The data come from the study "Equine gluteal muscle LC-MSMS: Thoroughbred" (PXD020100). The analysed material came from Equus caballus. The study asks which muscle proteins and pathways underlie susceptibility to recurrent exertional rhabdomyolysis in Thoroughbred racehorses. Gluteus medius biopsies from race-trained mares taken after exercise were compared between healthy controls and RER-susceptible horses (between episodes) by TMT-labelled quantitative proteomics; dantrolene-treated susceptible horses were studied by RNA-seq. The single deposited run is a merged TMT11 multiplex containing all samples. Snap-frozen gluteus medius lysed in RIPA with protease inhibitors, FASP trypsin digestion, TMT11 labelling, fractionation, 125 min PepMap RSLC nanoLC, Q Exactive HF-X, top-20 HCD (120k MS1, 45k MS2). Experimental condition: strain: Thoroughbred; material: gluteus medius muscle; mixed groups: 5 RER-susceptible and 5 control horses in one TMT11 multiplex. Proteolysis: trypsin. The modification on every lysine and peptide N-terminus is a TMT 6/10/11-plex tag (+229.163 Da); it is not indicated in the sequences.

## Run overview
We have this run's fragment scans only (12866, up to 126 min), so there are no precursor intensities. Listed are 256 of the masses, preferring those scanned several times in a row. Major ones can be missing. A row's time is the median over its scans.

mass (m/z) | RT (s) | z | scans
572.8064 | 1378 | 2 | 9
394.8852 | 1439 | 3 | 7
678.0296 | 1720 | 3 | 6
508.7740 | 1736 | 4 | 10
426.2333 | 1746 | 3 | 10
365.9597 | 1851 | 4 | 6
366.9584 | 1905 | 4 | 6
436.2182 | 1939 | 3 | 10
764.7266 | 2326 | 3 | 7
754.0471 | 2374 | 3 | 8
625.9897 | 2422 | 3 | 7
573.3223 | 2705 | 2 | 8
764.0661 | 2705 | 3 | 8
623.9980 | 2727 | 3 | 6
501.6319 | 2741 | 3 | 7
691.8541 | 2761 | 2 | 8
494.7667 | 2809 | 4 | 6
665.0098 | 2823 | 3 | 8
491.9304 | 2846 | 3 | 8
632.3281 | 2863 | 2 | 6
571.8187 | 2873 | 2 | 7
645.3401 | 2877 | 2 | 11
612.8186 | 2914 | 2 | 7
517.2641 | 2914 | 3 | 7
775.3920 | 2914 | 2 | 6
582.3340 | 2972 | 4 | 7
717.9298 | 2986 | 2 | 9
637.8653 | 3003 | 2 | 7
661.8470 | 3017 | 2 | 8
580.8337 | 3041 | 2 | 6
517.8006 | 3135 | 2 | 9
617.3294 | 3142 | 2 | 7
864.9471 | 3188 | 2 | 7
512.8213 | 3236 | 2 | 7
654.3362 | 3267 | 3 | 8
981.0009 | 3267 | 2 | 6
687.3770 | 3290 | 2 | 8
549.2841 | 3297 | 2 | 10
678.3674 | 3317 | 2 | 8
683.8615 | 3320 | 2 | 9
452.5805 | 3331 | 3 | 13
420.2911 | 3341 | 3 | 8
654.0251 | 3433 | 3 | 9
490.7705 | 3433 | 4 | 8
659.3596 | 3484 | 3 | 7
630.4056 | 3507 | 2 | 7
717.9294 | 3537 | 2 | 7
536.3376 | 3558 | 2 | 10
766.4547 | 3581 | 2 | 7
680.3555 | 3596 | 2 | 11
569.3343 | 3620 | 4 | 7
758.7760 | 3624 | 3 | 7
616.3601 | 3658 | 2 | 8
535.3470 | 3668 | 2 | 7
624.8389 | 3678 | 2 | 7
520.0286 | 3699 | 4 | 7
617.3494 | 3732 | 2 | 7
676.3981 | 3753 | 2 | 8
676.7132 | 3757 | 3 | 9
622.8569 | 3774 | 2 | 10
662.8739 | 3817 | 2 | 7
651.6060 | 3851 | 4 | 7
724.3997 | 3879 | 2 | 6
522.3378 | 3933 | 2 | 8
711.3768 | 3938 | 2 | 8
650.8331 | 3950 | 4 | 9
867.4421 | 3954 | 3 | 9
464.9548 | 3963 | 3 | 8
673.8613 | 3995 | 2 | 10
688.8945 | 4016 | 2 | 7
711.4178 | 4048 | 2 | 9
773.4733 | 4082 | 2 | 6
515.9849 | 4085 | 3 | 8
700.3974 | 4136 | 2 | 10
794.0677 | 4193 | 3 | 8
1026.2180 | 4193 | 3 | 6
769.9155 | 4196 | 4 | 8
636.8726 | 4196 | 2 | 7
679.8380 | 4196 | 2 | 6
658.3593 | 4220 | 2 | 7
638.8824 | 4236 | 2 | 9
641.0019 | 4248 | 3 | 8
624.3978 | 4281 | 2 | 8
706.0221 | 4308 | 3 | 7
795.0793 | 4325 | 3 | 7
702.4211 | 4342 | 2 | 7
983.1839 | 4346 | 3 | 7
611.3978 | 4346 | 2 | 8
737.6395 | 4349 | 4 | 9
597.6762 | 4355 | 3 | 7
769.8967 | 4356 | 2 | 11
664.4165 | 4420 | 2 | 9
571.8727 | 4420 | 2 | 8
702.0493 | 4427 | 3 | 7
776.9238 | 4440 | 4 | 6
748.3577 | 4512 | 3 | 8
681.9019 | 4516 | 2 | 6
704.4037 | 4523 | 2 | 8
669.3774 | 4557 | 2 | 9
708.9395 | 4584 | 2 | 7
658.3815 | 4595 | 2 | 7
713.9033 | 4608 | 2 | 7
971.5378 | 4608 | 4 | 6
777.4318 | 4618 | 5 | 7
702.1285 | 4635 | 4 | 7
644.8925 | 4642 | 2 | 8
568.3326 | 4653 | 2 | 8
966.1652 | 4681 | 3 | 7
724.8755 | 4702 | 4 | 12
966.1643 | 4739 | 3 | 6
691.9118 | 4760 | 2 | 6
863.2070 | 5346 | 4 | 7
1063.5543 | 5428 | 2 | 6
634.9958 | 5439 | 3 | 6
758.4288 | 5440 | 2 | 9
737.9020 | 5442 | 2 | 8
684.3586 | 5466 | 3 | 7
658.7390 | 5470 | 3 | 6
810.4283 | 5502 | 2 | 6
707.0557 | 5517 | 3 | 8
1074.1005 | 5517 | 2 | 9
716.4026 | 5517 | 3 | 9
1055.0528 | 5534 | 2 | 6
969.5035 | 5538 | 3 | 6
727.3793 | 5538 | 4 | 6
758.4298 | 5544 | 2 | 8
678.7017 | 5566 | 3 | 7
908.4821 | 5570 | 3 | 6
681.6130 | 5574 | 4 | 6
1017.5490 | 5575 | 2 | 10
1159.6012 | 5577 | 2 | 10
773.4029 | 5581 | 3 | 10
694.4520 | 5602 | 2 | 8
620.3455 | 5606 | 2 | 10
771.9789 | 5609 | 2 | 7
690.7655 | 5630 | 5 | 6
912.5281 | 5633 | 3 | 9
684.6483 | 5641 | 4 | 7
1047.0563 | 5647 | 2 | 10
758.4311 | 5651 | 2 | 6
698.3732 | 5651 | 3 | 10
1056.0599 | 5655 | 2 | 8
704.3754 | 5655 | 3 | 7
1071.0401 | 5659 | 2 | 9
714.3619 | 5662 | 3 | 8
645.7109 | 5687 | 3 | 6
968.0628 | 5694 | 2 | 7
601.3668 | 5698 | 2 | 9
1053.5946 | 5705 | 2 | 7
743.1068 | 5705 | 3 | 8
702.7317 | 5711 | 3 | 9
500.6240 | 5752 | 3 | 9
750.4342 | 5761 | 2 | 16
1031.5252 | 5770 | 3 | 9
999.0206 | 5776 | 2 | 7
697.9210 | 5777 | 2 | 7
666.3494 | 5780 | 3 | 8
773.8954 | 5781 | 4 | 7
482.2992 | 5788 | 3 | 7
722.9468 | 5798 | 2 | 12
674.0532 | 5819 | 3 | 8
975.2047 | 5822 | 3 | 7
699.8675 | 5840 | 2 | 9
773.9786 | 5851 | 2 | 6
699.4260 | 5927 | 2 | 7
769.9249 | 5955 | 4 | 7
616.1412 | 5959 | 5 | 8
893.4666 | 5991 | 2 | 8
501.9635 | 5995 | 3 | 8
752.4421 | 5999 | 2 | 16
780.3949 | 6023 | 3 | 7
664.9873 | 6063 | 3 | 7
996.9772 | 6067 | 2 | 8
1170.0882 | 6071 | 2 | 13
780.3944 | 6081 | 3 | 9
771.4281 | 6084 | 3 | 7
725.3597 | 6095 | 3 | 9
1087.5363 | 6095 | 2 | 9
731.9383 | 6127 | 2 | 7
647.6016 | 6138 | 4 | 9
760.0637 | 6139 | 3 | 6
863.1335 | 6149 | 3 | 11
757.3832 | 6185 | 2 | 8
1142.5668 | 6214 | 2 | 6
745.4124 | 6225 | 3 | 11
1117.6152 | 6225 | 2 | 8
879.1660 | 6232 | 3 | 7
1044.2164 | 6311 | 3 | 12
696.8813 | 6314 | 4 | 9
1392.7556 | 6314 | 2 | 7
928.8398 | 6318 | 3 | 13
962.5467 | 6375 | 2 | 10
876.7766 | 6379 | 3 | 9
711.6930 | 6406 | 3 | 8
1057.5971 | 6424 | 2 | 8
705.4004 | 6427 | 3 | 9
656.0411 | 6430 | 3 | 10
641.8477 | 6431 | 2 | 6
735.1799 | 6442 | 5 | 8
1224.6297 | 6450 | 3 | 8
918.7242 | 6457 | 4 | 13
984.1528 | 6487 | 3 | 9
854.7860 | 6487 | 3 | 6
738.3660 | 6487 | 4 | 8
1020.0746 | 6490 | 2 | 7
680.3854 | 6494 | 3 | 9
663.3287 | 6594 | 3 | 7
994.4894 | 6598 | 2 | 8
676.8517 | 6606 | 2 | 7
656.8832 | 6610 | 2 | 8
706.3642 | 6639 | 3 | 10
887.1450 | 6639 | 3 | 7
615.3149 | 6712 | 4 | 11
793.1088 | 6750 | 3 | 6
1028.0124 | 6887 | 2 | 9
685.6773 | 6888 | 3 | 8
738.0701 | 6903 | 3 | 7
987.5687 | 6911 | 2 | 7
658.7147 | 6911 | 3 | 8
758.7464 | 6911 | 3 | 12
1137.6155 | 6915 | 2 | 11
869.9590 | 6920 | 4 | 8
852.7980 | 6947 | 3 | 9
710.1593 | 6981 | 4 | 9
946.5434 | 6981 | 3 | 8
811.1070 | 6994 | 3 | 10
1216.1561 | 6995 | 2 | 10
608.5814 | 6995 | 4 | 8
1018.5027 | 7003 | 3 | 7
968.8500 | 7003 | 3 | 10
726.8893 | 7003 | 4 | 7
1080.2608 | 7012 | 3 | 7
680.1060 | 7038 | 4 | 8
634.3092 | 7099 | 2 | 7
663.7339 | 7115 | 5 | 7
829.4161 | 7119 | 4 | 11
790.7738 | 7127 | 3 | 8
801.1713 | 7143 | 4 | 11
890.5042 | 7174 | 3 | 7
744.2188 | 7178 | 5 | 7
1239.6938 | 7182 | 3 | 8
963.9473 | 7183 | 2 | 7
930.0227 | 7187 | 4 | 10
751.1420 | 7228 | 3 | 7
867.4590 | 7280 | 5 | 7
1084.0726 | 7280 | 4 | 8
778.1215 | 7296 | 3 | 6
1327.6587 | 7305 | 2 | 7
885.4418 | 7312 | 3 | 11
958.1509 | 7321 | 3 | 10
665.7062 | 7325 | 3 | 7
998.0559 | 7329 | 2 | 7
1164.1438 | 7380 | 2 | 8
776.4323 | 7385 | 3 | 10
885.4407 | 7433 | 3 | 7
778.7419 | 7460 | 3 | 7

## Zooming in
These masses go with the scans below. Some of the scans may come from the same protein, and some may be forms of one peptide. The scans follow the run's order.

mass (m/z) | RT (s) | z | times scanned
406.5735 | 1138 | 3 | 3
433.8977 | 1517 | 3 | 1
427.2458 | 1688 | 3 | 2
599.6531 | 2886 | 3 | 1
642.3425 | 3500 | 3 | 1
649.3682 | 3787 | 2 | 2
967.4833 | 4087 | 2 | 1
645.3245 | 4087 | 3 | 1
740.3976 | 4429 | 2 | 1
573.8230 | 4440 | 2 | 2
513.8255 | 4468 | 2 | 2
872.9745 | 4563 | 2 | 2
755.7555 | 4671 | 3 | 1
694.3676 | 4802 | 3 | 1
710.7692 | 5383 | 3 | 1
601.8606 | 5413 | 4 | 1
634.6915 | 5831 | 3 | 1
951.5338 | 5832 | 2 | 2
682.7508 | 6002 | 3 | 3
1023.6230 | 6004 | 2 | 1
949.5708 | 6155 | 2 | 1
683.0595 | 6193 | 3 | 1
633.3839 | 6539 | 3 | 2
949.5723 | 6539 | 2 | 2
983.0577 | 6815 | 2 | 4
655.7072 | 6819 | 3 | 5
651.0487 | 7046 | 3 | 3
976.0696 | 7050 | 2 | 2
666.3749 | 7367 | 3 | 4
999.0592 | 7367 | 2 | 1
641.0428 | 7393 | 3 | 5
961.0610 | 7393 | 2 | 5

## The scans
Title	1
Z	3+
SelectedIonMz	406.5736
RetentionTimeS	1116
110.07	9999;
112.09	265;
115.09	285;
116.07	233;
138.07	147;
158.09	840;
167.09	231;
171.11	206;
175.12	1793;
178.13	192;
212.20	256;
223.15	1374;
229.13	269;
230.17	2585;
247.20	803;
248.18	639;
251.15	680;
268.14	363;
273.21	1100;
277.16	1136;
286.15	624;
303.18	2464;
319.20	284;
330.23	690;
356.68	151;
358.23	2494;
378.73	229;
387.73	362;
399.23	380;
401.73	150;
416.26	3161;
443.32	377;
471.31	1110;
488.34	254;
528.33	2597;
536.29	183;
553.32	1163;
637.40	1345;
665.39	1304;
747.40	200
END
Best candidate: QLGHHIGAR (confidence 0.50); alternatively QIGHHIGAR (confidence 0.50)
The sequence fits with Ile and with Leu.
Source protein: Nebulin (NEB, F6U1P4)
Peak assignments for the leading candidate: 110.07 = immonium H; 112.09 = immonium R-NH3; 158.09 = y(1)-NH3; 171.11 = int LG; 175.12 = y(1); 223.15 = int HI-CO; 229.13 = y(2)-NH3; 230.17 = cleaved tag; 251.15 = int HI; 277.16 = y(5) 2+; 286.15 = y(3)-NH3; 303.18 = y(3); 330.23 = a(1); 358.23 = b(1); 399.23 = y(4)-NH3; 401.73 = b(5) 2+; 416.26 = y(4); 443.32 = a(2); 471.31 = b(2); 528.33 = b(3); 536.29 = y(5)-NH3; 553.32 = y(5); 637.40 = a(4); 665.39 = b(4); 747.40 = y(7)

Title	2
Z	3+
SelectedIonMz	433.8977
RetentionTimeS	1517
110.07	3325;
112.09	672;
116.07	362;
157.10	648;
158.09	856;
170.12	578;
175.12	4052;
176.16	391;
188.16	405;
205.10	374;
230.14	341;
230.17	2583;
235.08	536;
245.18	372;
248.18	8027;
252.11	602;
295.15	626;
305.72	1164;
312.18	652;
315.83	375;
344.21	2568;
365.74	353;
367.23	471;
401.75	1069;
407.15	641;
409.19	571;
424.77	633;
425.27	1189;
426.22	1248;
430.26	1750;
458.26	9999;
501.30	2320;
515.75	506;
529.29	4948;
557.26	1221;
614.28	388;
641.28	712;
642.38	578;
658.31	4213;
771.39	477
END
Best candidate: NNAITMNHR (confidence 0.99)
Source protein: Nebulin (NEB, F6U1P4)
Peak assignments: 110.07 = immonium H; 112.09 = immonium R-NH3; 158.09 = y(1)-NH3; 175.12 = y(1); 205.10 = y(3)-NH3 2+; 230.17 = cleaved tag; 252.11 = int NH; 295.15 = y(2)-NH3; 312.18 = y(2); 344.21 = b(1); 409.19 = y(3)-NH3; 426.22 = y(3); 430.26 = a(2); 458.26 = b(2); 501.30 = a(3); 529.29 = b(3); 557.26 = y(4); 641.28 = y(5)-NH3; 642.38 = b(4); 658.31 = y(5); 771.39 = y(6)

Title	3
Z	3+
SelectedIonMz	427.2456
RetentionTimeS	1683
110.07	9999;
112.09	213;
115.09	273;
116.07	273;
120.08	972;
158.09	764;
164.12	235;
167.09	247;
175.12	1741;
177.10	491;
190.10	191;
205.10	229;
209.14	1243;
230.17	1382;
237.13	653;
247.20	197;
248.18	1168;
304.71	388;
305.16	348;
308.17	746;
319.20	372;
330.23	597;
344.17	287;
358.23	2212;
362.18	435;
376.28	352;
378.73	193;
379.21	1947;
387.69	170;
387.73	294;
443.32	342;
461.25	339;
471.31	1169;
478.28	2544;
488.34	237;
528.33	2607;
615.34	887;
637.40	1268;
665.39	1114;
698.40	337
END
Best candidate: QLGHHVGFR (confidence 0.99)
Source protein: Nebulin (NEB, F6U1P4)
Peak assignments: 110.07 = immonium H; 112.09 = immonium R-NH3; 120.08 = immonium F; 158.09 = y(1)-NH3; 175.12 = y(1); 177.10 = int GF-CO; 205.10 = int GF; 209.14 = int HV-CO; 230.17 = cleaved tag; 237.13 = int HV; 305.16 = y(2)-NH3; 308.17 = y(5) 2+; 330.23 = a(1); 358.23 = b(1); 362.18 = y(3)-NH3; 379.21 = y(3); 443.32 = a(2); 461.25 = y(4)-NH3; 471.31 = b(2); 478.28 = y(4); 528.33 = b(3); 615.34 = y(5); 637.40 = a(4); 665.39 = b(4)

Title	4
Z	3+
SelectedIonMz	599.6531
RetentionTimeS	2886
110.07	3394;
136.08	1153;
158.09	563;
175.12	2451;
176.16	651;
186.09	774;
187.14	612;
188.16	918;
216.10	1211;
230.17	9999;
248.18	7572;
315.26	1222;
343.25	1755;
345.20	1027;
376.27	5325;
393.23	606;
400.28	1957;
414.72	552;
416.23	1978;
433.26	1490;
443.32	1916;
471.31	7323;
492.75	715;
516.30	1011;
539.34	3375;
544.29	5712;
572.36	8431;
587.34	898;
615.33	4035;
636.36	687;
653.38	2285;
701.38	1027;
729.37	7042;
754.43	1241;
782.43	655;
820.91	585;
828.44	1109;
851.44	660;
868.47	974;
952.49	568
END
Best candidate: DAQANVTNTNYK (confidence 0.99)
Source protein: Nebulin (NEB, F6U1P4)
Peak assignments: 136.08 = immonium Y; 230.17 = cleaved tag; 345.20 = b(1); 376.27 = y(1); 416.23 = b(2); 516.30 = a(3); 539.34 = y(2); 544.29 = b(3); 587.34 = a(4); 615.33 = b(4); 636.36 = y(3)-NH3; 653.38 = y(3); 701.38 = a(5); 729.37 = b(5); 754.43 = y(4); 828.44 = b(6); 851.44 = y(5)-NH3; 868.47 = y(5); 952.49 = y(6)-NH3

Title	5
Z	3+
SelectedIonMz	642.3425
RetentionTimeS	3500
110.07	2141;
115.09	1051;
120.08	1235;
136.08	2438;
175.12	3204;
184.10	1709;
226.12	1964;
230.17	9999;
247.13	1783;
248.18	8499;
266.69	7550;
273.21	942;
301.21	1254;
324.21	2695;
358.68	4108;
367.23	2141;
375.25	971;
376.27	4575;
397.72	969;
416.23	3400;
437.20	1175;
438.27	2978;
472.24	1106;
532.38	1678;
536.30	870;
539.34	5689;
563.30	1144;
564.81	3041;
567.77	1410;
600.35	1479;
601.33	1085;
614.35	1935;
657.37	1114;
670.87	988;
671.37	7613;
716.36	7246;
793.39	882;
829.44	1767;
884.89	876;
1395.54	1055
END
Best candidate: HAYDLQSDNLYK (confidence 0.99)
Source protein: Nebulin (NEB, F6U1P4)
Peak assignments: 110.07 = immonium H; 136.08 = immonium Y; 230.17 = cleaved tag; 358.68 = b(4) 2+; 367.23 = b(1); 376.27 = y(1); 438.27 = b(2); 539.34 = y(2); 601.33 = b(3); 716.36 = b(4); 829.44 = b(5)

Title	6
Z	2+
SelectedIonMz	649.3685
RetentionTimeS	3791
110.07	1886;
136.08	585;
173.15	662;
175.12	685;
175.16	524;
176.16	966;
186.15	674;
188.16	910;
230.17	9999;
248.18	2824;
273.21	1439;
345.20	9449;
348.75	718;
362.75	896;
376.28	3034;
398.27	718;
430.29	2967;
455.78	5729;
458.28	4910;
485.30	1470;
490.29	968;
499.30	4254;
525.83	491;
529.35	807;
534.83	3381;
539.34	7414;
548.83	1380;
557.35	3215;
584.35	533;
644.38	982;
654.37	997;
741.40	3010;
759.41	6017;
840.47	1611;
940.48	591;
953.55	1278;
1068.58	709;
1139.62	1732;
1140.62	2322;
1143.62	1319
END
Best candidate: DIVSDYK (confidence 0.99)
Source protein: Nebulin (NEB, F6U1P4)
Peak assignments: 136.08 = immonium Y; 230.17 = cleaved tag; 345.20 = b(1); 376.28 = y(1); 430.29 = a(2); 458.28 = b(2); 529.35 = a(3); 539.34 = y(2); 557.35 = b(3); 644.38 = b(4); 654.37 = y(3); 741.40 = y(4); 759.41 = b(5); 840.47 = y(5); 953.55 = y(6)

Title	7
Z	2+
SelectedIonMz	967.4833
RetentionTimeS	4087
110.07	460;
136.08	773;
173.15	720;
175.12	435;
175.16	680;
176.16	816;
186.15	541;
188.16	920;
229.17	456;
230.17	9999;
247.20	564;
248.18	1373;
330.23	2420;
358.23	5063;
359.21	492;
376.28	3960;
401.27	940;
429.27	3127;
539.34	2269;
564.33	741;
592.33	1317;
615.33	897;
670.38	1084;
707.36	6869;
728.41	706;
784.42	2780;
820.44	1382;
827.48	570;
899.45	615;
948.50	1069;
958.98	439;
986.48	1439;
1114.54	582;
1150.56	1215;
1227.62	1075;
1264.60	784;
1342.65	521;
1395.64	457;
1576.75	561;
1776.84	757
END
Best candidate: QAYDLQSDNMYK (confidence 0.99)
Source protein: Nebulin (NEB, F6U1P4)
Peak assignments: 136.08 = immonium Y; 230.17 = cleaved tag; 330.23 = a(1); 358.23 = b(1); 376.28 = y(1); 401.27 = a(2); 429.27 = b(2); 539.34 = y(2); 564.33 = a(3); 592.33 = b(3); 670.38 = y(3); 707.36 = b(4); 784.42 = y(4); 820.44 = b(5); 899.45 = y(5); 948.50 = b(6); 958.98 = precursor-NH3 2+; 986.48 = y(6); 1114.54 = y(7); 1150.56 = b(8); 1227.62 = y(8); 1264.60 = b(9); 1342.65 = y(9); 1395.64 = b(10); 1576.75 = y(11)

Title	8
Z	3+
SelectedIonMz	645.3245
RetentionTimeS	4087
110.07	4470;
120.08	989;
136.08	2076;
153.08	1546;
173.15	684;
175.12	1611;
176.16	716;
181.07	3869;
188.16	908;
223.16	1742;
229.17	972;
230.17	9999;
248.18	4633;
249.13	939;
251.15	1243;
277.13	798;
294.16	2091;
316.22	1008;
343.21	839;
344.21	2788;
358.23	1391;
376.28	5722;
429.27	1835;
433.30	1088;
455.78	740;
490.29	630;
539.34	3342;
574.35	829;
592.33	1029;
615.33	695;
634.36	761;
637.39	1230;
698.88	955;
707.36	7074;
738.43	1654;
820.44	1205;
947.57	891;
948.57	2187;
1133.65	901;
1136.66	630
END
Same neutral mass as scan 7, in a different charge state and at about the same time. Shared peaks include that scan's b(1), b(2), b(3), b(4), b(5), y(1) and y(2).
Best candidate: QAYDLQSDNMYK (confidence 0.99)
Source protein: Nebulin (NEB, F6U1P4)
Peak assignments: 136.08 = immonium Y; 230.17 = cleaved tag; 358.23 = b(1); 376.28 = y(1); 429.27 = b(2); 539.34 = y(2); 592.33 = b(3); 707.36 = b(4); 820.44 = b(5)

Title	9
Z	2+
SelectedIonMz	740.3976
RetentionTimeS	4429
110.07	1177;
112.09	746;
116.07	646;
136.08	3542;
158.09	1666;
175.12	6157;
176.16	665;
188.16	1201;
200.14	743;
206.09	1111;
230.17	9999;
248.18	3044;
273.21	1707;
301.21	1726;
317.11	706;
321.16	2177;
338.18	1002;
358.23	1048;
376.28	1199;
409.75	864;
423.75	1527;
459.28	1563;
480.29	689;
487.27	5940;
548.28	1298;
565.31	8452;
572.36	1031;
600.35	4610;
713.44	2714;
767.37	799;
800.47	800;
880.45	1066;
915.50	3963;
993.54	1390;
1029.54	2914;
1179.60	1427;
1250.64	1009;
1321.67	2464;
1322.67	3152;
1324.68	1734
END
Best candidate: AGEILSDNLYR (confidence 0.99)
Source protein: Nebulin (NEB, F6U1P4)
Peak assignments: 112.09 = immonium R-NH3; 136.08 = immonium Y; 158.09 = y(1)-NH3; 175.12 = y(1); 230.17 = cleaved tag; 273.21 = a(1); 301.21 = b(1); 317.11 = int SDN; 321.16 = y(2)-NH3; 338.18 = y(2); 358.23 = b(2); 459.28 = a(3); 487.27 = b(3); 548.28 = y(4)-NH3; 565.31 = y(4); 572.36 = a(4); 600.35 = b(4); 713.44 = b(5); 767.37 = y(6); 800.47 = b(6); 880.45 = y(7); 915.50 = b(7); 993.54 = y(8); 1029.54 = b(8); 1179.60 = y(10)

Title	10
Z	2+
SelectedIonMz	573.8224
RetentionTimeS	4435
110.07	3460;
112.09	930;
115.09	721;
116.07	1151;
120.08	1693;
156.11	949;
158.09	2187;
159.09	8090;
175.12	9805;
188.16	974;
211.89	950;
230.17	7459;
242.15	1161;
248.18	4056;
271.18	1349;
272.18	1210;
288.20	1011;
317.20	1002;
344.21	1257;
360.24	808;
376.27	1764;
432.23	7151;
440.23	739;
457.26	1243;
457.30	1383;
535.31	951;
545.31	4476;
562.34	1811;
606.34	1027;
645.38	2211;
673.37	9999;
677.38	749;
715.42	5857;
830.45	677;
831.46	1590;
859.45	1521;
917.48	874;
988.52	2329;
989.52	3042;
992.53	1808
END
Best candidate: SDLQWLR (confidence 0.99)
Source protein: Nebulin (NEB, F6U1P4)
Peak assignments: 112.09 = immonium R-NH3; 158.09 = y(1)-NH3; 159.09 = immonium W; 175.12 = y(1); 230.17 = cleaved tag; 242.15 = int LQ; 271.18 = y(2)-NH3; 288.20 = y(2); 317.20 = b(1); 432.23 = b(2); 457.26 = y(3)-NH3; 545.31 = b(3); 645.38 = a(4); 673.37 = b(4); 715.42 = y(5); 830.45 = y(6); 831.46 = a(5); 859.45 = b(5)

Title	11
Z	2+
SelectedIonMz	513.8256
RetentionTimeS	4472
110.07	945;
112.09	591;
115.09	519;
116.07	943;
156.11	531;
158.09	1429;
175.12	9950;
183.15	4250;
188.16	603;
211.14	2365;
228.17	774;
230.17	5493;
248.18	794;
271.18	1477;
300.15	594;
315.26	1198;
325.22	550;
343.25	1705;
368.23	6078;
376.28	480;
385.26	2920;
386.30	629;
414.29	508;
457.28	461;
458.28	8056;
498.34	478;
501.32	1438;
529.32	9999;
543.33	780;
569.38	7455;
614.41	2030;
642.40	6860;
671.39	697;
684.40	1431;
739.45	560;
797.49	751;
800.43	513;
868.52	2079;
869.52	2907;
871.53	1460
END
Best candidate: LDAIPIR (confidence 0.99)
Source protein: Nebulin (NEB, F6U1P4)
Peak assignments: 112.09 = immonium R-NH3; 158.09 = y(1)-NH3; 175.12 = y(1); 183.15 = int IP-CO; 211.14 = int IP; 230.17 = cleaved tag; 271.18 = y(2)-NH3; 300.15 = int DAI; 315.26 = a(1); 343.25 = b(1); 368.23 = y(3)-NH3; 385.26 = y(3); 458.28 = b(2); 498.34 = y(4); 501.32 = a(3); 529.32 = b(3); 569.38 = y(5); 614.41 = a(4); 642.40 = b(4); 684.40 = y(6); 739.45 = b(5)

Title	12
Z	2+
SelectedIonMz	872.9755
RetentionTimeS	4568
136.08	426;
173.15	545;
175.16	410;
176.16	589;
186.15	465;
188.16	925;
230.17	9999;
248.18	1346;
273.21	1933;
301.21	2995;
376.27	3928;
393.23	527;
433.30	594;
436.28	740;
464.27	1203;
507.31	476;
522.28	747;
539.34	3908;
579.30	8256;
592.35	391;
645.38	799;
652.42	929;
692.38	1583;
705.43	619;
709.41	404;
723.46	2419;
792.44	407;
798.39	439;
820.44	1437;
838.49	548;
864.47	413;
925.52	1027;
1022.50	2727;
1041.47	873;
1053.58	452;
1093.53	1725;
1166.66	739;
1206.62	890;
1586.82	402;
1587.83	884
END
Best candidate: AYDLQSDAIYK (confidence 0.99)
Source protein: Nebulin (NEB, F6U1P4)
Peak assignments: 136.08 = immonium Y; 230.17 = cleaved tag; 273.21 = a(1); 301.21 = b(1); 376.27 = y(1); 436.28 = a(2); 464.27 = b(2); 539.34 = y(2); 579.30 = b(3); 652.42 = y(3); 692.38 = b(4); 723.46 = y(4); 792.44 = a(5); 820.44 = b(5); 838.49 = y(5); 864.47 = precursor-NH3 2+; 925.52 = y(6); 1022.50 = b(7); 1053.58 = y(7); 1093.53 = b(8); 1166.66 = y(8); 1206.62 = b(9)

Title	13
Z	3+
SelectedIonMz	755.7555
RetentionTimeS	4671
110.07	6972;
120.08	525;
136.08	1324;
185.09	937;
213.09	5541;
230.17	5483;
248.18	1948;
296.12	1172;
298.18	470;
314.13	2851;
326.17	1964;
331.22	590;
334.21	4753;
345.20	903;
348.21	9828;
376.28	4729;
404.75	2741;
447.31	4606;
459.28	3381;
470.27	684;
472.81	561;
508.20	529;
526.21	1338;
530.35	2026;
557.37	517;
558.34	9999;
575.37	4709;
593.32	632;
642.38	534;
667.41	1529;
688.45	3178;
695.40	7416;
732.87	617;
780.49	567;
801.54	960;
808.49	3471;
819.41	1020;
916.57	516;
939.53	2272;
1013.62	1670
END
Best candidate: TQVHIMPDTPDIIQAK (confidence 0.99)
Source protein: Nebulin (NEB, F6U1P4)
Peak assignments: 110.07 = immonium H; 185.09 = int PD-CO; 213.09 = int PD; 230.17 = cleaved tag; 296.12 = int PDT-H2O; 314.13 = int PDT; 326.17 = int PDI; 331.22 = b(1); 348.21 = b(4) 2+; 376.28 = y(1); 404.75 = b(5) 2+; 447.31 = y(2); 459.28 = b(2); 470.27 = b(6) 2+; 526.21 = int PDTPD; 530.35 = a(3); 558.34 = b(3); 575.37 = y(3); 667.41 = a(4); 688.45 = y(4); 695.40 = b(4); 732.87 = b(11) 2+; 780.49 = a(5); 801.54 = y(5); 808.49 = b(5); 916.57 = y(6); 939.53 = b(6); 1013.62 = y(7)

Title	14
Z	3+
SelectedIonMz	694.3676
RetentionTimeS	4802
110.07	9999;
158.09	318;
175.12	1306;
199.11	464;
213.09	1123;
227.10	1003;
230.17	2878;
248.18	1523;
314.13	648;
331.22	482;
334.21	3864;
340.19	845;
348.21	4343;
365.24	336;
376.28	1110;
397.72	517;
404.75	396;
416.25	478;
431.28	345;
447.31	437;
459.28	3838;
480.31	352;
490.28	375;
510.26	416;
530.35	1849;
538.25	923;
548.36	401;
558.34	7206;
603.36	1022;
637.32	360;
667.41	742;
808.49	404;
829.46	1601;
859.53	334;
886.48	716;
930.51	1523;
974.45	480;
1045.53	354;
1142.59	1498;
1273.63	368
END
Best candidate: TQVHIMPDTPEIMLAR (confidence 0.99)
Source protein: Nebulin (NEB, F6U1P4)
Peak assignments: 110.07 = immonium H; 158.09 = y(1)-NH3; 175.12 = y(1); 199.11 = int TP; 213.09 = int PD; 227.10 = int PE; 230.17 = cleaved tag; 314.13 = int PDT; 331.22 = b(1); 340.19 = int PEI; 348.21 = b(4) 2+; 404.75 = b(5) 2+; 431.28 = a(2); 459.28 = b(2); 490.28 = y(4); 530.35 = a(3); 558.34 = b(3); 603.36 = y(5); 637.32 = y(11) 2+; 808.49 = b(5); 829.46 = y(7); 930.51 = y(8); 1045.53 = y(9); 1142.59 = y(10); 1273.63 = y(11)

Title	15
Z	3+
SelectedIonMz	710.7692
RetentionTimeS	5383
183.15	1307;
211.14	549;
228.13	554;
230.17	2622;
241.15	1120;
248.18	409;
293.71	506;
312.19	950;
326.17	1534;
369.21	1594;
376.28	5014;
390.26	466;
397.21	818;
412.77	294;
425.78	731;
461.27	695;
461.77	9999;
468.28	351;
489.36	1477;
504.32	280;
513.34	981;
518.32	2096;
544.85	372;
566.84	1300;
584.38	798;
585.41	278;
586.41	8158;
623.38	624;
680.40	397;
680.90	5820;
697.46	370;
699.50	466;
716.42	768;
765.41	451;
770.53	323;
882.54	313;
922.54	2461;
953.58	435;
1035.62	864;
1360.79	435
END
Best candidate: KGYDLPLDAIPIK (confidence 0.99)
Source protein: Nebulin (NEB, F6U1P4)
Peak assignments: 183.15 = int LP-CO; 211.14 = int LP; 230.17 = cleaved tag; 293.71 = y(3) 2+; 326.17 = int DLP; 376.28 = y(1); 397.21 = int PLDA; 461.77 = b(4) 2+; 489.36 = y(2); 518.32 = b(5) 2+; 566.84 = b(6) 2+; 586.41 = y(3); 623.38 = b(7) 2+; 680.90 = b(8) 2+; 699.50 = y(4); 716.42 = b(9) 2+; 770.53 = y(5); 922.54 = b(4); 1035.62 = b(5); 1360.79 = b(8)

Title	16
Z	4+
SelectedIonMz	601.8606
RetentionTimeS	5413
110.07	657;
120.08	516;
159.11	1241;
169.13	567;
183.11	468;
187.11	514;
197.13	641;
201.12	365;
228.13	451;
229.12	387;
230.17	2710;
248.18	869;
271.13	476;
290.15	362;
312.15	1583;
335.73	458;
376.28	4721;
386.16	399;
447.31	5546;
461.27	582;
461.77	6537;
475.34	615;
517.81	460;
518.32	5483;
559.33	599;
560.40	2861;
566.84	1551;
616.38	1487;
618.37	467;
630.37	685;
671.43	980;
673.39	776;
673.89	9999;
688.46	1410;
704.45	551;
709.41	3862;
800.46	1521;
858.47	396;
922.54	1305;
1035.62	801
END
Best candidate: KGYDLPVDAISVQLAK (confidence 0.99)
Source protein: Nebulin (NEB, F6U1P4)
Peak assignments: 159.11 = int SV-CO; 169.13 = int PV-CO; 183.11 = int IS-H2O; 187.11 = int SV; 197.13 = int PV; 201.12 = int IS; 228.13 = int VQ; 229.12 = int DL; 230.17 = cleaved tag; 312.15 = int PVD; 376.28 = y(1); 447.31 = y(2); 461.77 = b(4) 2+; 518.32 = b(5) 2+; 560.40 = y(3); 566.84 = b(6) 2+; 616.38 = b(7) 2+; 671.43 = y(4)-NH3; 673.89 = b(8) 2+; 688.46 = y(4); 709.41 = b(9) 2+; 800.46 = b(11)-H2O 2+; 922.54 = b(4); 1035.62 = b(5)

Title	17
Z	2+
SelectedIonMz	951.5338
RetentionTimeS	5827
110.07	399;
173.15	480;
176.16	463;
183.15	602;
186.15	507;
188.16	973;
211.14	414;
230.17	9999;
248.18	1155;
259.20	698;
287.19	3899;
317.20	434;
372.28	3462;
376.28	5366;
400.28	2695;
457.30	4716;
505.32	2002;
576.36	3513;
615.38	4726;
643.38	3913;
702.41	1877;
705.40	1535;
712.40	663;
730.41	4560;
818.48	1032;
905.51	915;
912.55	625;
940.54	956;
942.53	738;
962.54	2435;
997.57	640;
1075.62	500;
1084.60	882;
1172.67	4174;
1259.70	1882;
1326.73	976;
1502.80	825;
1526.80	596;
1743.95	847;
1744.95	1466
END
Best candidate: GIGWSPLGSLEAEK (confidence 0.99)
Source protein: Nebulin (NEB, F6U1P4)
Peak assignments: 183.15 = int PL-CO; 211.14 = int PL; 230.17 = cleaved tag; 259.20 = a(1); 287.19 = b(1); 372.28 = a(2); 376.28 = y(1); 400.28 = b(2); 457.30 = b(3); 505.32 = y(2); 576.36 = y(3); 615.38 = a(4); 643.38 = b(4); 702.41 = a(5); 705.40 = y(4); 712.40 = b(5)-H2O; 730.41 = b(5); 818.48 = y(5); 905.51 = y(6); 912.55 = a(7); 940.54 = b(7); 942.53 = precursor-H2O 2+; 962.54 = y(7); 997.57 = b(8); 1075.62 = y(8); 1084.60 = b(9); 1172.67 = y(9); 1259.70 = y(10); 1326.73 = b(11); 1502.80 = y(12); 1526.80 = b(13)

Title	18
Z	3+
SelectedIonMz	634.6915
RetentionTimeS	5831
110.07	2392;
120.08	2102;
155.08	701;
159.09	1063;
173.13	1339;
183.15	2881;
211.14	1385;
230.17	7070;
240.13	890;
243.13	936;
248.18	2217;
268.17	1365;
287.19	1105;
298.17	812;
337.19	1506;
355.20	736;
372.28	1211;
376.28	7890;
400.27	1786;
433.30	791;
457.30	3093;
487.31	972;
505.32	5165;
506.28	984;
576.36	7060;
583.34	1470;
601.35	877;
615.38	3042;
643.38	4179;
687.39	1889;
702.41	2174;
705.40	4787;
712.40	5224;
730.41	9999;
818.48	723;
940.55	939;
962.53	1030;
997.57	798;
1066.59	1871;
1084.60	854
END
The same neutral mass as scan 17, at another charge and at about the same time. The peaks in common include that scan's b(8), b(9), y(1), y(2), y(3), y(4), y(5) and y(7).
Best candidate: GIGWSPLGSLEAEK (confidence 0.99)
Source protein: Nebulin (NEB, F6U1P4)
Peak assignments: 159.09 = immonium W; 183.15 = int PL-CO; 211.14 = int PL; 230.17 = cleaved tag; 243.13 = int LE; 268.17 = int PLG; 287.19 = b(1); 298.17 = int SPL; 355.20 = int SPLG; 372.28 = a(2); 376.28 = y(1); 400.27 = b(2); 457.30 = b(3); 487.31 = y(2)-H2O; 505.32 = y(2); 576.36 = y(3); 615.38 = a(4); 643.38 = b(4); 687.39 = y(4)-H2O; 702.41 = a(5); 705.40 = y(4); 712.40 = b(5)-H2O; 730.41 = b(5); 818.48 = y(5); 940.55 = b(7); 962.53 = y(7); 997.57 = b(8); 1066.59 = b(9)-H2O; 1084.60 = b(9)

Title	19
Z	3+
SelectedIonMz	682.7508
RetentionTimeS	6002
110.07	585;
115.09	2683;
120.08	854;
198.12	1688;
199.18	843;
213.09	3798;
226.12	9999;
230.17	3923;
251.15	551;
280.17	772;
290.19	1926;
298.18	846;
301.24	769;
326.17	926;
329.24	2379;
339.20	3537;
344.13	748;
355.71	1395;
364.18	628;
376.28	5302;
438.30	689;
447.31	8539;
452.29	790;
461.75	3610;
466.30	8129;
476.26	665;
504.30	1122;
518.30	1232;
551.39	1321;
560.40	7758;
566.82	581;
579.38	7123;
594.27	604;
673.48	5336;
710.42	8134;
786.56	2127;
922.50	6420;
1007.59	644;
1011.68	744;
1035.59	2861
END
Best candidate: VHIMPDIPQIILAK (confidence 0.99)
Source protein: Nebulin (NEB, F6U1P4)
Peak assignments: 110.07 = immonium H; 198.12 = int PQ-CO; 213.09 = int PD; 226.12 = int PQ; 230.17 = cleaved tag; 251.15 = int HI; 290.19 = b(3) 2+; 301.24 = a(1); 326.17 = int PDI; 329.24 = b(1); 339.20 = int IPQ; 344.13 = int MPD; 355.71 = b(4) 2+; 376.28 = y(1); 438.30 = a(2); 447.31 = y(2); 452.29 = int IPQI; 461.75 = b(6) 2+; 466.30 = b(2); 518.30 = b(7) 2+; 551.39 = a(3); 560.40 = y(3); 566.82 = b(8) 2+; 579.38 = b(3); 673.48 = y(4); 710.42 = b(4); 786.56 = y(5); 922.50 = b(6); 1007.59 = a(7); 1011.68 = y(7); 1035.59 = b(7)

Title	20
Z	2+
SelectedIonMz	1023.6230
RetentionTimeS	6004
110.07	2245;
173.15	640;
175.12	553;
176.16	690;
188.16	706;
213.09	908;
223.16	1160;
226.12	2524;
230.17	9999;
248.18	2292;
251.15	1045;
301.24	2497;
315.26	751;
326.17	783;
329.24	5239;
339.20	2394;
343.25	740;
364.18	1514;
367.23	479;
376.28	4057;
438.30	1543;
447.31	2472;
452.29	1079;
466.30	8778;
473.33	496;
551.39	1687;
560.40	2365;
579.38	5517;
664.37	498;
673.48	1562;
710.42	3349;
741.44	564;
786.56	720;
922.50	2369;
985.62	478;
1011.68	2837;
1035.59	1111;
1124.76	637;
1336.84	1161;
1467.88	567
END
The same neutral mass as scan 19, at another charge and at about the same time. Shared peaks include that scan's b(6), b(7), y(1), y(2), y(3), y(4), y(5) and y(7).
Best candidate: VHIMPDIPQIILAK (confidence 0.99)
Source protein: Nebulin (NEB, F6U1P4)
Peak assignments: 110.07 = immonium H; 213.09 = int PD; 223.16 = int HI-CO; 226.12 = int PQ; 230.17 = cleaved tag; 251.15 = int HI; 301.24 = a(1); 326.17 = int PDI; 329.24 = b(1); 339.20 = int IPQ; 376.28 = y(1); 438.30 = a(2); 447.31 = y(2); 452.29 = int IPQI; 466.30 = b(2); 551.39 = a(3); 560.40 = y(3); 579.38 = b(3); 664.37 = int PDIPQI; 673.48 = y(4); 710.42 = b(4); 786.56 = y(5); 922.50 = b(6); 1011.68 = y(7); 1035.59 = b(7); 1124.76 = y(8); 1336.84 = y(10); 1467.88 = y(11)

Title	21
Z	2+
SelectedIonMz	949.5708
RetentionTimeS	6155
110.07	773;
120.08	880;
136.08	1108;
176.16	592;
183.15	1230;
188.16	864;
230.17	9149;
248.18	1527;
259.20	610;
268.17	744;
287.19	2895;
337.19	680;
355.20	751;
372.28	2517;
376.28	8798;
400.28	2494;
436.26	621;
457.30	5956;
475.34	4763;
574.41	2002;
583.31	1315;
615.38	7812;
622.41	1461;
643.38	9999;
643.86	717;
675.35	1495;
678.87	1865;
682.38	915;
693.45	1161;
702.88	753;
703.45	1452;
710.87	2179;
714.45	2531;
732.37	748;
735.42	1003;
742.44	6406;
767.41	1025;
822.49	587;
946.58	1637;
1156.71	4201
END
Best candidate: GIGWVPIGSVEVVK (confidence 0.98)
Source protein: Nebulin (NEB, F6U1P4)
Peak assignments: 230.17 = cleaved tag; 259.20 = a(1); 268.17 = int PIG; 287.19 = b(1); 355.20 = int PIGS; 372.28 = a(2); 376.28 = y(1); 400.28 = b(2); 457.30 = b(3); 475.34 = y(2); 574.41 = y(3); 583.31 = int PIGSVE; 615.38 = a(4); 643.38 = b(4); 703.45 = y(4); 714.45 = a(5); 742.44 = b(5); 946.58 = y(7); 1156.71 = y(9)

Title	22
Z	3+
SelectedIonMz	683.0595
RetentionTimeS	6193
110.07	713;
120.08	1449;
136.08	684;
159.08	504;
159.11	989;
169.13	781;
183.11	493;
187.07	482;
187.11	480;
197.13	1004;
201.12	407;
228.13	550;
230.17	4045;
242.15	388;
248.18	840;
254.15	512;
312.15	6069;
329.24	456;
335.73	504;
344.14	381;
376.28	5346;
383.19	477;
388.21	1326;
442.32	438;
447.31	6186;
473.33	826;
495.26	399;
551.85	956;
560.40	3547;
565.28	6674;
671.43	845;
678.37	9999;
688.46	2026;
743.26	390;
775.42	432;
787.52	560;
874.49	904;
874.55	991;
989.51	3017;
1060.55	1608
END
Compared with scan 16, the neutral mass is about 357.26 Da lighter. Shared peaks include scan 16's y(1), y(2), y(3) and y(4). Moved by the same mass: that scan's b(4) to 565.28 (b(3) here), b(5) to 678.37 (b(4) here).
Best candidate: GYDLPVDAISVQLAK (confidence 0.99)
Source protein: Nebulin (NEB, F6U1P4)
Peak assignments: 136.08 = immonium Y; 159.08 = int DA-CO; 159.11 = int SV-CO; 169.13 = int PV-CO; 183.11 = int IS-H2O; 187.07 = int DA; 187.11 = int SV; 197.13 = int PV; 201.12 = int IS; 228.13 = int VQ; 230.17 = cleaved tag; 242.15 = int QL; 312.15 = int PVD; 376.28 = y(1); 383.19 = int PVDA; 447.31 = y(2); 560.40 = y(3); 565.28 = b(3); 671.43 = y(4)-NH3; 678.37 = b(4); 688.46 = y(4); 775.42 = b(5); 787.52 = y(5); 874.49 = b(6); 874.55 = y(6); 989.51 = b(7); 1060.55 = b(8)

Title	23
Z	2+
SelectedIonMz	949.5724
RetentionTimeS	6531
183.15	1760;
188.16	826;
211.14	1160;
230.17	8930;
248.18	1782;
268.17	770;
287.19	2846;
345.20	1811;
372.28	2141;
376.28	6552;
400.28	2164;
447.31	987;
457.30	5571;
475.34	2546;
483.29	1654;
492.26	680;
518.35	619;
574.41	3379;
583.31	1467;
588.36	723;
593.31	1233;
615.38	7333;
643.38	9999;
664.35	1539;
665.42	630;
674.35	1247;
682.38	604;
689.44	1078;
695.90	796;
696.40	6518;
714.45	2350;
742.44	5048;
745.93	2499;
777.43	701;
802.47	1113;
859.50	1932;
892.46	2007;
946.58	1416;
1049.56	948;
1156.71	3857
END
Best candidate: GIGWVPIGSLDVVK (confidence 0.95); alternatively GIGWVPIGSVEVVK (confidence 0.05)
Different peptides fit this precursor.
Source protein: Nebulin (NEB, F6U1P4)
Peak assignments for the leading candidate: 183.15 = int PI-CO; 211.14 = int PI; 230.17 = cleaved tag; 268.17 = int PIG; 287.19 = b(1); 372.28 = a(2); 376.28 = y(1); 400.28 = b(2); 457.30 = b(3); 475.34 = y(2); 574.41 = y(3); 583.31 = int PIGSLD; 615.38 = a(4); 643.38 = b(4); 689.44 = y(4); 714.45 = a(5); 742.44 = b(5); 946.58 = y(7); 1156.71 = y(9)
Another precursor seems to contribute: DFTAIDLTEFAAK (2+, m/z 950.52): 447.31 = y(2); 492.26 = b(2); 518.35 = y(3); 593.31 = b(3); 664.35 = b(4); 665.42 = y(4); 777.43 = b(5); 892.46 = b(6)

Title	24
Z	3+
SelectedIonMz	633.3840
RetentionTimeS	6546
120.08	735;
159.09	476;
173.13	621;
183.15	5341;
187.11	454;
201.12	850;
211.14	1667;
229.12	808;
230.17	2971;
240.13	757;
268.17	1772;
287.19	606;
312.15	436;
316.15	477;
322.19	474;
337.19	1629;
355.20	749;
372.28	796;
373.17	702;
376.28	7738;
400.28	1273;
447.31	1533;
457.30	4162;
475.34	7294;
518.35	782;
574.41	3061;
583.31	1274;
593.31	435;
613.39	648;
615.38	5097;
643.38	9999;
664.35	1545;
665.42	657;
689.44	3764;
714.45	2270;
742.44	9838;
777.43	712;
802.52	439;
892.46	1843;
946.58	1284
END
The same neutral mass as scan 23, at another charge and at about the same time. Shared peaks include that scan's b(3), b(4), b(5), y(1), y(2), y(3), y(4) and y(7).
Best candidate: GIGWVPIGSLDVVK (confidence 0.98)
Source protein: Nebulin (NEB, F6U1P4)
Peak assignments: 159.09 = immonium W; 173.13 = int SL-CO; 183.15 = int PI-CO; 201.12 = int SL; 211.14 = int PI; 229.12 = int LD; 230.17 = cleaved tag; 268.17 = int PIG; 287.19 = b(1); 316.15 = int SLD; 355.20 = int PIGS; 372.28 = a(2); 373.17 = int GSLD; 376.28 = y(1); 400.28 = b(2); 457.30 = b(3); 475.34 = y(2); 574.41 = y(3); 583.31 = int PIGSLD; 615.38 = a(4); 643.38 = b(4); 689.44 = y(4); 714.45 = a(5); 742.44 = b(5); 802.52 = y(5); 946.58 = y(7)
Another precursor seems to contribute: DFTAIDLTEFAAK (3+, m/z 634.02): 447.31 = y(2); 518.35 = y(3); 593.31 = b(3); 664.35 = b(4); 665.42 = y(4); 777.43 = b(5); 892.46 = b(6)

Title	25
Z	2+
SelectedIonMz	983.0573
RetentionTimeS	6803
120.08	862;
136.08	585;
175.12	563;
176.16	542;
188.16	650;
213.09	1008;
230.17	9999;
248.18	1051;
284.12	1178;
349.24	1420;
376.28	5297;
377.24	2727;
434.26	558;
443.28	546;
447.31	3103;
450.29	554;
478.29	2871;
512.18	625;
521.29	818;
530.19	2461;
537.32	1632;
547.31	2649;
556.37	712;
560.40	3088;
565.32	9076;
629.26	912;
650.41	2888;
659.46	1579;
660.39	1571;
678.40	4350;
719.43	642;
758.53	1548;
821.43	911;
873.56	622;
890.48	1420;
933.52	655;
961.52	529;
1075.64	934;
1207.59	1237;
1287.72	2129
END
Best candidate: FTSIPDAMDVVLAK (confidence 0.99)
Source protein: Nebulin (NEB, F6U1P4)
Peak assignments: 120.08 = immonium F; 213.09 = int PD; 230.17 = cleaved tag; 284.12 = int PDA; 349.24 = a(1); 376.28 = y(1); 377.24 = b(1); 447.31 = y(2); 450.29 = a(2); 478.29 = b(2); 530.19 = int PDAMD; 537.32 = a(3); 547.31 = b(3)-H2O; 560.40 = y(3); 565.32 = b(3); 629.26 = int PDAMDV; 650.41 = a(4); 659.46 = y(4); 660.39 = b(4)-H2O; 678.40 = b(4); 758.53 = y(5); 873.56 = y(6); 890.48 = b(6); 933.52 = a(7); 961.52 = b(7); 1075.64 = y(8); 1207.59 = b(9); 1287.72 = y(10)

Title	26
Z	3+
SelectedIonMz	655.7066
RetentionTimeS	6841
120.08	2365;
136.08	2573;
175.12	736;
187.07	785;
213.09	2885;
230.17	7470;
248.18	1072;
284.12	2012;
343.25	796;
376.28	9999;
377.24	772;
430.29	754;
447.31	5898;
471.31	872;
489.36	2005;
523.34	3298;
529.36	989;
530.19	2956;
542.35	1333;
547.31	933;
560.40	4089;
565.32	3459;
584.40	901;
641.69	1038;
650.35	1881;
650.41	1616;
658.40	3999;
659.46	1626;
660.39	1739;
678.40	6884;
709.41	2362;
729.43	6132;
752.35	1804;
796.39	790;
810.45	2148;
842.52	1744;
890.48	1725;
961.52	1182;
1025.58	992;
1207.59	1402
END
The same neutral mass as scan 25, at another charge. Recurring here: scan 25's b(4), b(6), b(7), b(9), y(1), y(2), y(3) and y(4).
Best candidate: FTSIPDAMDVVLAK (confidence 0.99)
Source protein: Nebulin (NEB, F6U1P4)
Peak assignments: 120.08 = immonium F; 187.07 = int DA; 213.09 = int PD; 230.17 = cleaved tag; 284.12 = int PDA; 376.28 = y(1); 377.24 = b(1); 430.29 = y(2)-NH3; 447.31 = y(2); 530.19 = int PDAMD; 547.31 = b(3)-H2O; 560.40 = y(3); 565.32 = b(3); 650.41 = a(4); 659.46 = y(4); 660.39 = b(4)-H2O; 678.40 = b(4); 890.48 = b(6); 961.52 = b(7); 1207.59 = b(9)

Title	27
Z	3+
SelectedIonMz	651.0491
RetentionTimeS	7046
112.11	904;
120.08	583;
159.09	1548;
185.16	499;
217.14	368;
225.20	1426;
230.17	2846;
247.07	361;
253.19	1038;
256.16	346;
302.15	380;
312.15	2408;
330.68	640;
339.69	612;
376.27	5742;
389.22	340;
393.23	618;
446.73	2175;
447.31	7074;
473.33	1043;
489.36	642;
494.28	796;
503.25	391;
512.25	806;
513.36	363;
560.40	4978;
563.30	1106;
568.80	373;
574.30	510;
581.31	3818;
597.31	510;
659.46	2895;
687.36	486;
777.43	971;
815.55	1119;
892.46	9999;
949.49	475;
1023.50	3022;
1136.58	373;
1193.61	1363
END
Best candidate: YTSPVDMLGVVLAK (confidence 0.99)
Source protein: Nebulin (NEB, F6U1P4)
Peak assignments: 230.17 = cleaved tag; 247.07 = int DM; 256.16 = int GVV; 302.15 = int MLG; 312.15 = int PVD; 376.27 = y(1); 393.23 = b(1); 447.31 = y(2); 494.28 = b(2); 560.40 = y(3); 563.30 = b(3)-H2O; 581.31 = b(3); 659.46 = y(4); 777.43 = b(5); 815.55 = y(6); 892.46 = b(6); 1023.50 = b(7); 1136.58 = b(8); 1193.61 = b(9)

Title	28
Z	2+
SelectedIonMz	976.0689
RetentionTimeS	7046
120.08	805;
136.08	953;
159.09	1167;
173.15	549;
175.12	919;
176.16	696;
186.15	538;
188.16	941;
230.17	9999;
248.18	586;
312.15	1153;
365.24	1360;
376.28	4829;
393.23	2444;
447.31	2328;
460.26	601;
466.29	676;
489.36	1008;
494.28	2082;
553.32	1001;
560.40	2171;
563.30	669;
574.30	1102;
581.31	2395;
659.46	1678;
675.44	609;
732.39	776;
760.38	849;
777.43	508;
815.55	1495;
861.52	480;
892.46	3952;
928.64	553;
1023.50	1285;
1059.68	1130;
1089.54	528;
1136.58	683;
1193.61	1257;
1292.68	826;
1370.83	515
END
The same neutral mass as scan 27, in a different charge state and at about the same time. Shared peaks include that scan's b(7), b(8), b(9), y(1), y(2), y(3), y(4) and y(6).
Best candidate: YTSPVDMLGVVLAK (confidence 0.99)
Source protein: Nebulin (NEB, F6U1P4)
Peak assignments: 136.08 = immonium Y; 230.17 = cleaved tag; 312.15 = int PVD; 365.24 = a(1); 376.28 = y(1); 393.23 = b(1); 447.31 = y(2); 466.29 = a(2); 494.28 = b(2); 553.32 = a(3); 560.40 = y(3); 563.30 = b(3)-H2O; 581.31 = b(3); 659.46 = y(4); 777.43 = b(5); 815.55 = y(6); 892.46 = b(6); 928.64 = y(7); 1023.50 = b(7); 1059.68 = y(8); 1136.58 = b(8); 1193.61 = b(9); 1292.68 = b(10); 1370.83 = y(11)
Another precursor seems to contribute: TENWLSEWWLK (2+, m/z 975.53): 460.26 = b(2); 489.36 = y(2); 574.30 = b(3); 675.44 = y(3); 760.38 = b(4); 861.52 = y(4); 1089.54 = b(7)

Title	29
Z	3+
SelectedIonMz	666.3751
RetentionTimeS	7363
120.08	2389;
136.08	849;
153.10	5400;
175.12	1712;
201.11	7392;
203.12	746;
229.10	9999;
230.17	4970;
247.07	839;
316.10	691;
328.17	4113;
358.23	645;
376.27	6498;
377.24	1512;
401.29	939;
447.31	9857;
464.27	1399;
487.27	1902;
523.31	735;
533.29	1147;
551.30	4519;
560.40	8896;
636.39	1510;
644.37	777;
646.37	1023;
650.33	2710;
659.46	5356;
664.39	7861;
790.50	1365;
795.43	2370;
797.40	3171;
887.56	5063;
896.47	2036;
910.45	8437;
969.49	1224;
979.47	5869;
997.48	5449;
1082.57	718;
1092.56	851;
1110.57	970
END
Best candidate: FSSLMDSIPMVLAK (confidence 0.99)
Source protein: Nebulin (NEB, F6U1P4)
Peak assignments: 120.08 = immonium F; 201.11 = int PM-CO; 229.10 = int PM; 230.17 = cleaved tag; 247.07 = int MD; 328.17 = int PMV; 376.27 = y(1); 377.24 = b(1); 447.31 = y(2); 464.27 = b(2); 523.31 = a(3); 533.29 = b(3)-H2O; 551.30 = b(3); 560.40 = y(3); 636.39 = a(4); 646.37 = b(4)-H2O; 659.46 = y(4); 664.39 = b(4); 790.50 = y(5); 795.43 = b(5); 887.56 = y(6); 910.45 = b(6); 969.49 = a(7); 979.47 = b(7)-H2O; 997.48 = b(7); 1082.57 = a(8); 1092.56 = b(8)-H2O; 1110.57 = b(8)
Another precursor seems to contribute: QEYFVVAATLQDIIR (3+, m/z 665.71): 175.12 = y(1); 401.29 = y(3); 487.27 = b(2); 644.37 = y(5); 650.33 = b(3); 797.40 = b(4); 896.47 = b(5)

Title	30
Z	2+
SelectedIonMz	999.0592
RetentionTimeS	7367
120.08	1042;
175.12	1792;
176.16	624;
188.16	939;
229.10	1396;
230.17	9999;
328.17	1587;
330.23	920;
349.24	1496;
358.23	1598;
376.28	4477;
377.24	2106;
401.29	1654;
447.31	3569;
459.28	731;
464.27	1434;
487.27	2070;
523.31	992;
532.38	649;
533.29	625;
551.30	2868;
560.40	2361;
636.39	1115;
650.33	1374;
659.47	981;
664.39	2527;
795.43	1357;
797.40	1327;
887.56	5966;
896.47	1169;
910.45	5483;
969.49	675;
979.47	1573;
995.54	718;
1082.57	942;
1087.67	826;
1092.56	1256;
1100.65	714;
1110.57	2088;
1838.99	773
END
The same neutral mass as scan 29, in a different charge state and at about the same time. The peaks in common include scan 29's b(5), b(6), b(8), y(1), y(2), y(3), y(4) and y(6).
Best candidate: FSSLMDSIPMVLAK (confidence 0.99)
Source protein: Nebulin (NEB, F6U1P4)
Peak assignments: 120.08 = immonium F; 229.10 = int PM; 230.17 = cleaved tag; 328.17 = int PMV; 349.24 = a(1); 376.28 = y(1); 377.24 = b(1); 447.31 = y(2); 464.27 = b(2); 523.31 = a(3); 533.29 = b(3)-H2O; 551.30 = b(3); 560.40 = y(3); 636.39 = a(4); 659.47 = y(4); 664.39 = b(4); 795.43 = b(5); 887.56 = y(6); 910.45 = b(6); 979.47 = b(7)-H2O; 1082.57 = a(8); 1087.67 = y(8); 1092.56 = b(8)-H2O; 1110.57 = b(8)
Another precursor seems to contribute: QEYFVVAATLQDIIR (2+, m/z 998.06): 175.12 = y(1); 401.29 = y(3); 487.27 = b(2); 650.33 = b(3); 797.40 = b(4); 896.47 = b(5); 995.54 = b(6)

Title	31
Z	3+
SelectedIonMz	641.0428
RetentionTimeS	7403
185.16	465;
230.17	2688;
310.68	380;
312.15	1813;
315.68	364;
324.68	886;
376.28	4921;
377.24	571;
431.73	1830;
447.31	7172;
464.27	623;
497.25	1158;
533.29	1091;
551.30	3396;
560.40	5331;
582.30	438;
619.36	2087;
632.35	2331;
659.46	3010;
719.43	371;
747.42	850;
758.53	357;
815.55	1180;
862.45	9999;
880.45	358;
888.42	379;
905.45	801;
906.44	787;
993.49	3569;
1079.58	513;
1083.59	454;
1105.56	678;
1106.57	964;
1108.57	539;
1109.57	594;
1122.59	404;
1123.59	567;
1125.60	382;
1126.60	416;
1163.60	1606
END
Best candidate: FSSPVDMLGVVLAK (confidence 0.99)
Source protein: Nebulin (NEB, F6U1P4)
Peak assignments: 230.17 = cleaved tag; 312.15 = int PVD; 376.28 = y(1); 377.24 = b(1); 447.31 = y(2); 464.27 = b(2); 533.29 = b(3)-H2O; 551.30 = b(3); 560.40 = y(3); 659.46 = y(4); 719.43 = a(5); 747.42 = b(5); 758.53 = y(5); 815.55 = y(6); 862.45 = b(6); 993.49 = b(7); 1106.57 = b(8); 1163.60 = b(9)

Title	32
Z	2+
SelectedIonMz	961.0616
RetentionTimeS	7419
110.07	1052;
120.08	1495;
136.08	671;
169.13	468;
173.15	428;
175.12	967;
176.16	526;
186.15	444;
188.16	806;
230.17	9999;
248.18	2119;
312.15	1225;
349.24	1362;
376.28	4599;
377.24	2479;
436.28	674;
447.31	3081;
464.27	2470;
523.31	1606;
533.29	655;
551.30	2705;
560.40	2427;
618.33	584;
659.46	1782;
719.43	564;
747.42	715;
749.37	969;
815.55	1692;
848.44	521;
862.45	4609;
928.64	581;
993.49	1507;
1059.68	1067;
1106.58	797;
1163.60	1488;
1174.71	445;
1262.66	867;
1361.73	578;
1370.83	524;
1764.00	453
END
The same neutral mass as scan 31, at another charge and at about the same time. Recurring here: scan 31's b(7), b(8), b(9), y(1), y(2), y(3), y(4) and y(6).
Best candidate: FSSPVDMLGVVLAK (confidence 0.99)
Source protein: Nebulin (NEB, F6U1P4)
Peak assignments: 120.08 = immonium F; 230.17 = cleaved tag; 312.15 = int PVD; 349.24 = a(1); 376.28 = y(1); 377.24 = b(1); 436.28 = a(2); 447.31 = y(2); 464.27 = b(2); 523.31 = a(3); 533.29 = b(3)-H2O; 551.30 = b(3); 560.40 = y(3); 659.46 = y(4); 719.43 = a(5); 747.42 = b(5); 815.55 = y(6); 862.45 = b(6); 928.64 = y(7); 993.49 = b(7); 1059.68 = y(8); 1106.58 = b(8); 1163.60 = b(9); 1174.71 = y(9); 1262.66 = b(10); 1361.73 = b(11); 1370.83 = y(11)

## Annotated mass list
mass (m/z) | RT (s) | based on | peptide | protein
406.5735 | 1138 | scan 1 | QLGHHIGAR (I or L uncertain) | NEB
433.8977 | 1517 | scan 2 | NNAITMNHR | NEB
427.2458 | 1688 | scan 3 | QLGHHVGFR | NEB
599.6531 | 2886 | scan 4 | DAQANVTNTNYK | NEB
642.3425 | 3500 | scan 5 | HAYDLQSDNLYK | NEB
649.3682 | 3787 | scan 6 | DIVSDYK | NEB
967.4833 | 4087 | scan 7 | QAYDLQSDNMYK | NEB
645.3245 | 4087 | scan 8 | QAYDLQSDNMYK | NEB
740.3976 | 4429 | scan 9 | AGEILSDNLYR | NEB
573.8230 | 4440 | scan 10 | SDLQWLR | NEB
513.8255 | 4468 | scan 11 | LDAIPIR | NEB
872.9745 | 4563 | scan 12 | AYDLQSDAIYK | NEB
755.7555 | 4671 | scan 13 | TQVHIMPDTPDIIQAK | NEB
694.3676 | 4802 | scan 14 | TQVHIMPDTPEIMLAR | NEB
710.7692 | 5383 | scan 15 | KGYDLPLDAIPIK | NEB
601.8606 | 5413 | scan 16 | KGYDLPVDAISVQLAK | NEB
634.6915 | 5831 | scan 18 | GIGWSPLGSLEAEK | NEB
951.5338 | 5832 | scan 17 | GIGWSPLGSLEAEK | NEB
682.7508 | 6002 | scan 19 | VHIMPDIPQIILAK | NEB
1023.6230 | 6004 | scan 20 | VHIMPDIPQIILAK | NEB
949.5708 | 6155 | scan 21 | GIGWVPIGSVEVVK | NEB
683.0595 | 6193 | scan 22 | GYDLPVDAISVQLAK | NEB
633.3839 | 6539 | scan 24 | GIGWVPIGSLDVVK | NEB
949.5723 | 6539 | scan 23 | GIGWVPIGSLDVVK | NEB
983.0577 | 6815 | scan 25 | FTSIPDAMDVVLAK | NEB
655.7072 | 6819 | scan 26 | FTSIPDAMDVVLAK | NEB
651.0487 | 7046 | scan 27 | YTSPVDMLGVVLAK | NEB
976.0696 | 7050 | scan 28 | YTSPVDMLGVVLAK | NEB
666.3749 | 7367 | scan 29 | FSSLMDSIPMVLAK | NEB
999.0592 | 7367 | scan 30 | FSSLMDSIPMVLAK | NEB
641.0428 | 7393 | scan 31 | FSSPVDMLGVVLAK | NEB
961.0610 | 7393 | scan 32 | FSSPVDMLGVVLAK | NEB

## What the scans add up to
- Scans 1, 2, 3, 4, 5, 6, 7, 8, 9, 10, 11, 12, 13, 14, 15, 16, 17, 18, 19, 20, 21, 22, 23, 24, 25, 26, 27, 28, 29, 30, 31 and 32: 24 peptides of Nebulin (NEB, F6U1P4). These scans cover residues 2000-2013, 2123-2134, 2278-2293, 2311-2319, 2353-2366, 2417-2430, 2452-2465, 2485-2500, 2521-2533, 2554-2562, 2596-2609, 2641-2652, 2695-2717, 2770-2776, 2884-2902, 2971-2986, 3026-3032, 3146-3159, 3163-3173, 3632-3645 and 3857-3867 of its 8067 residues.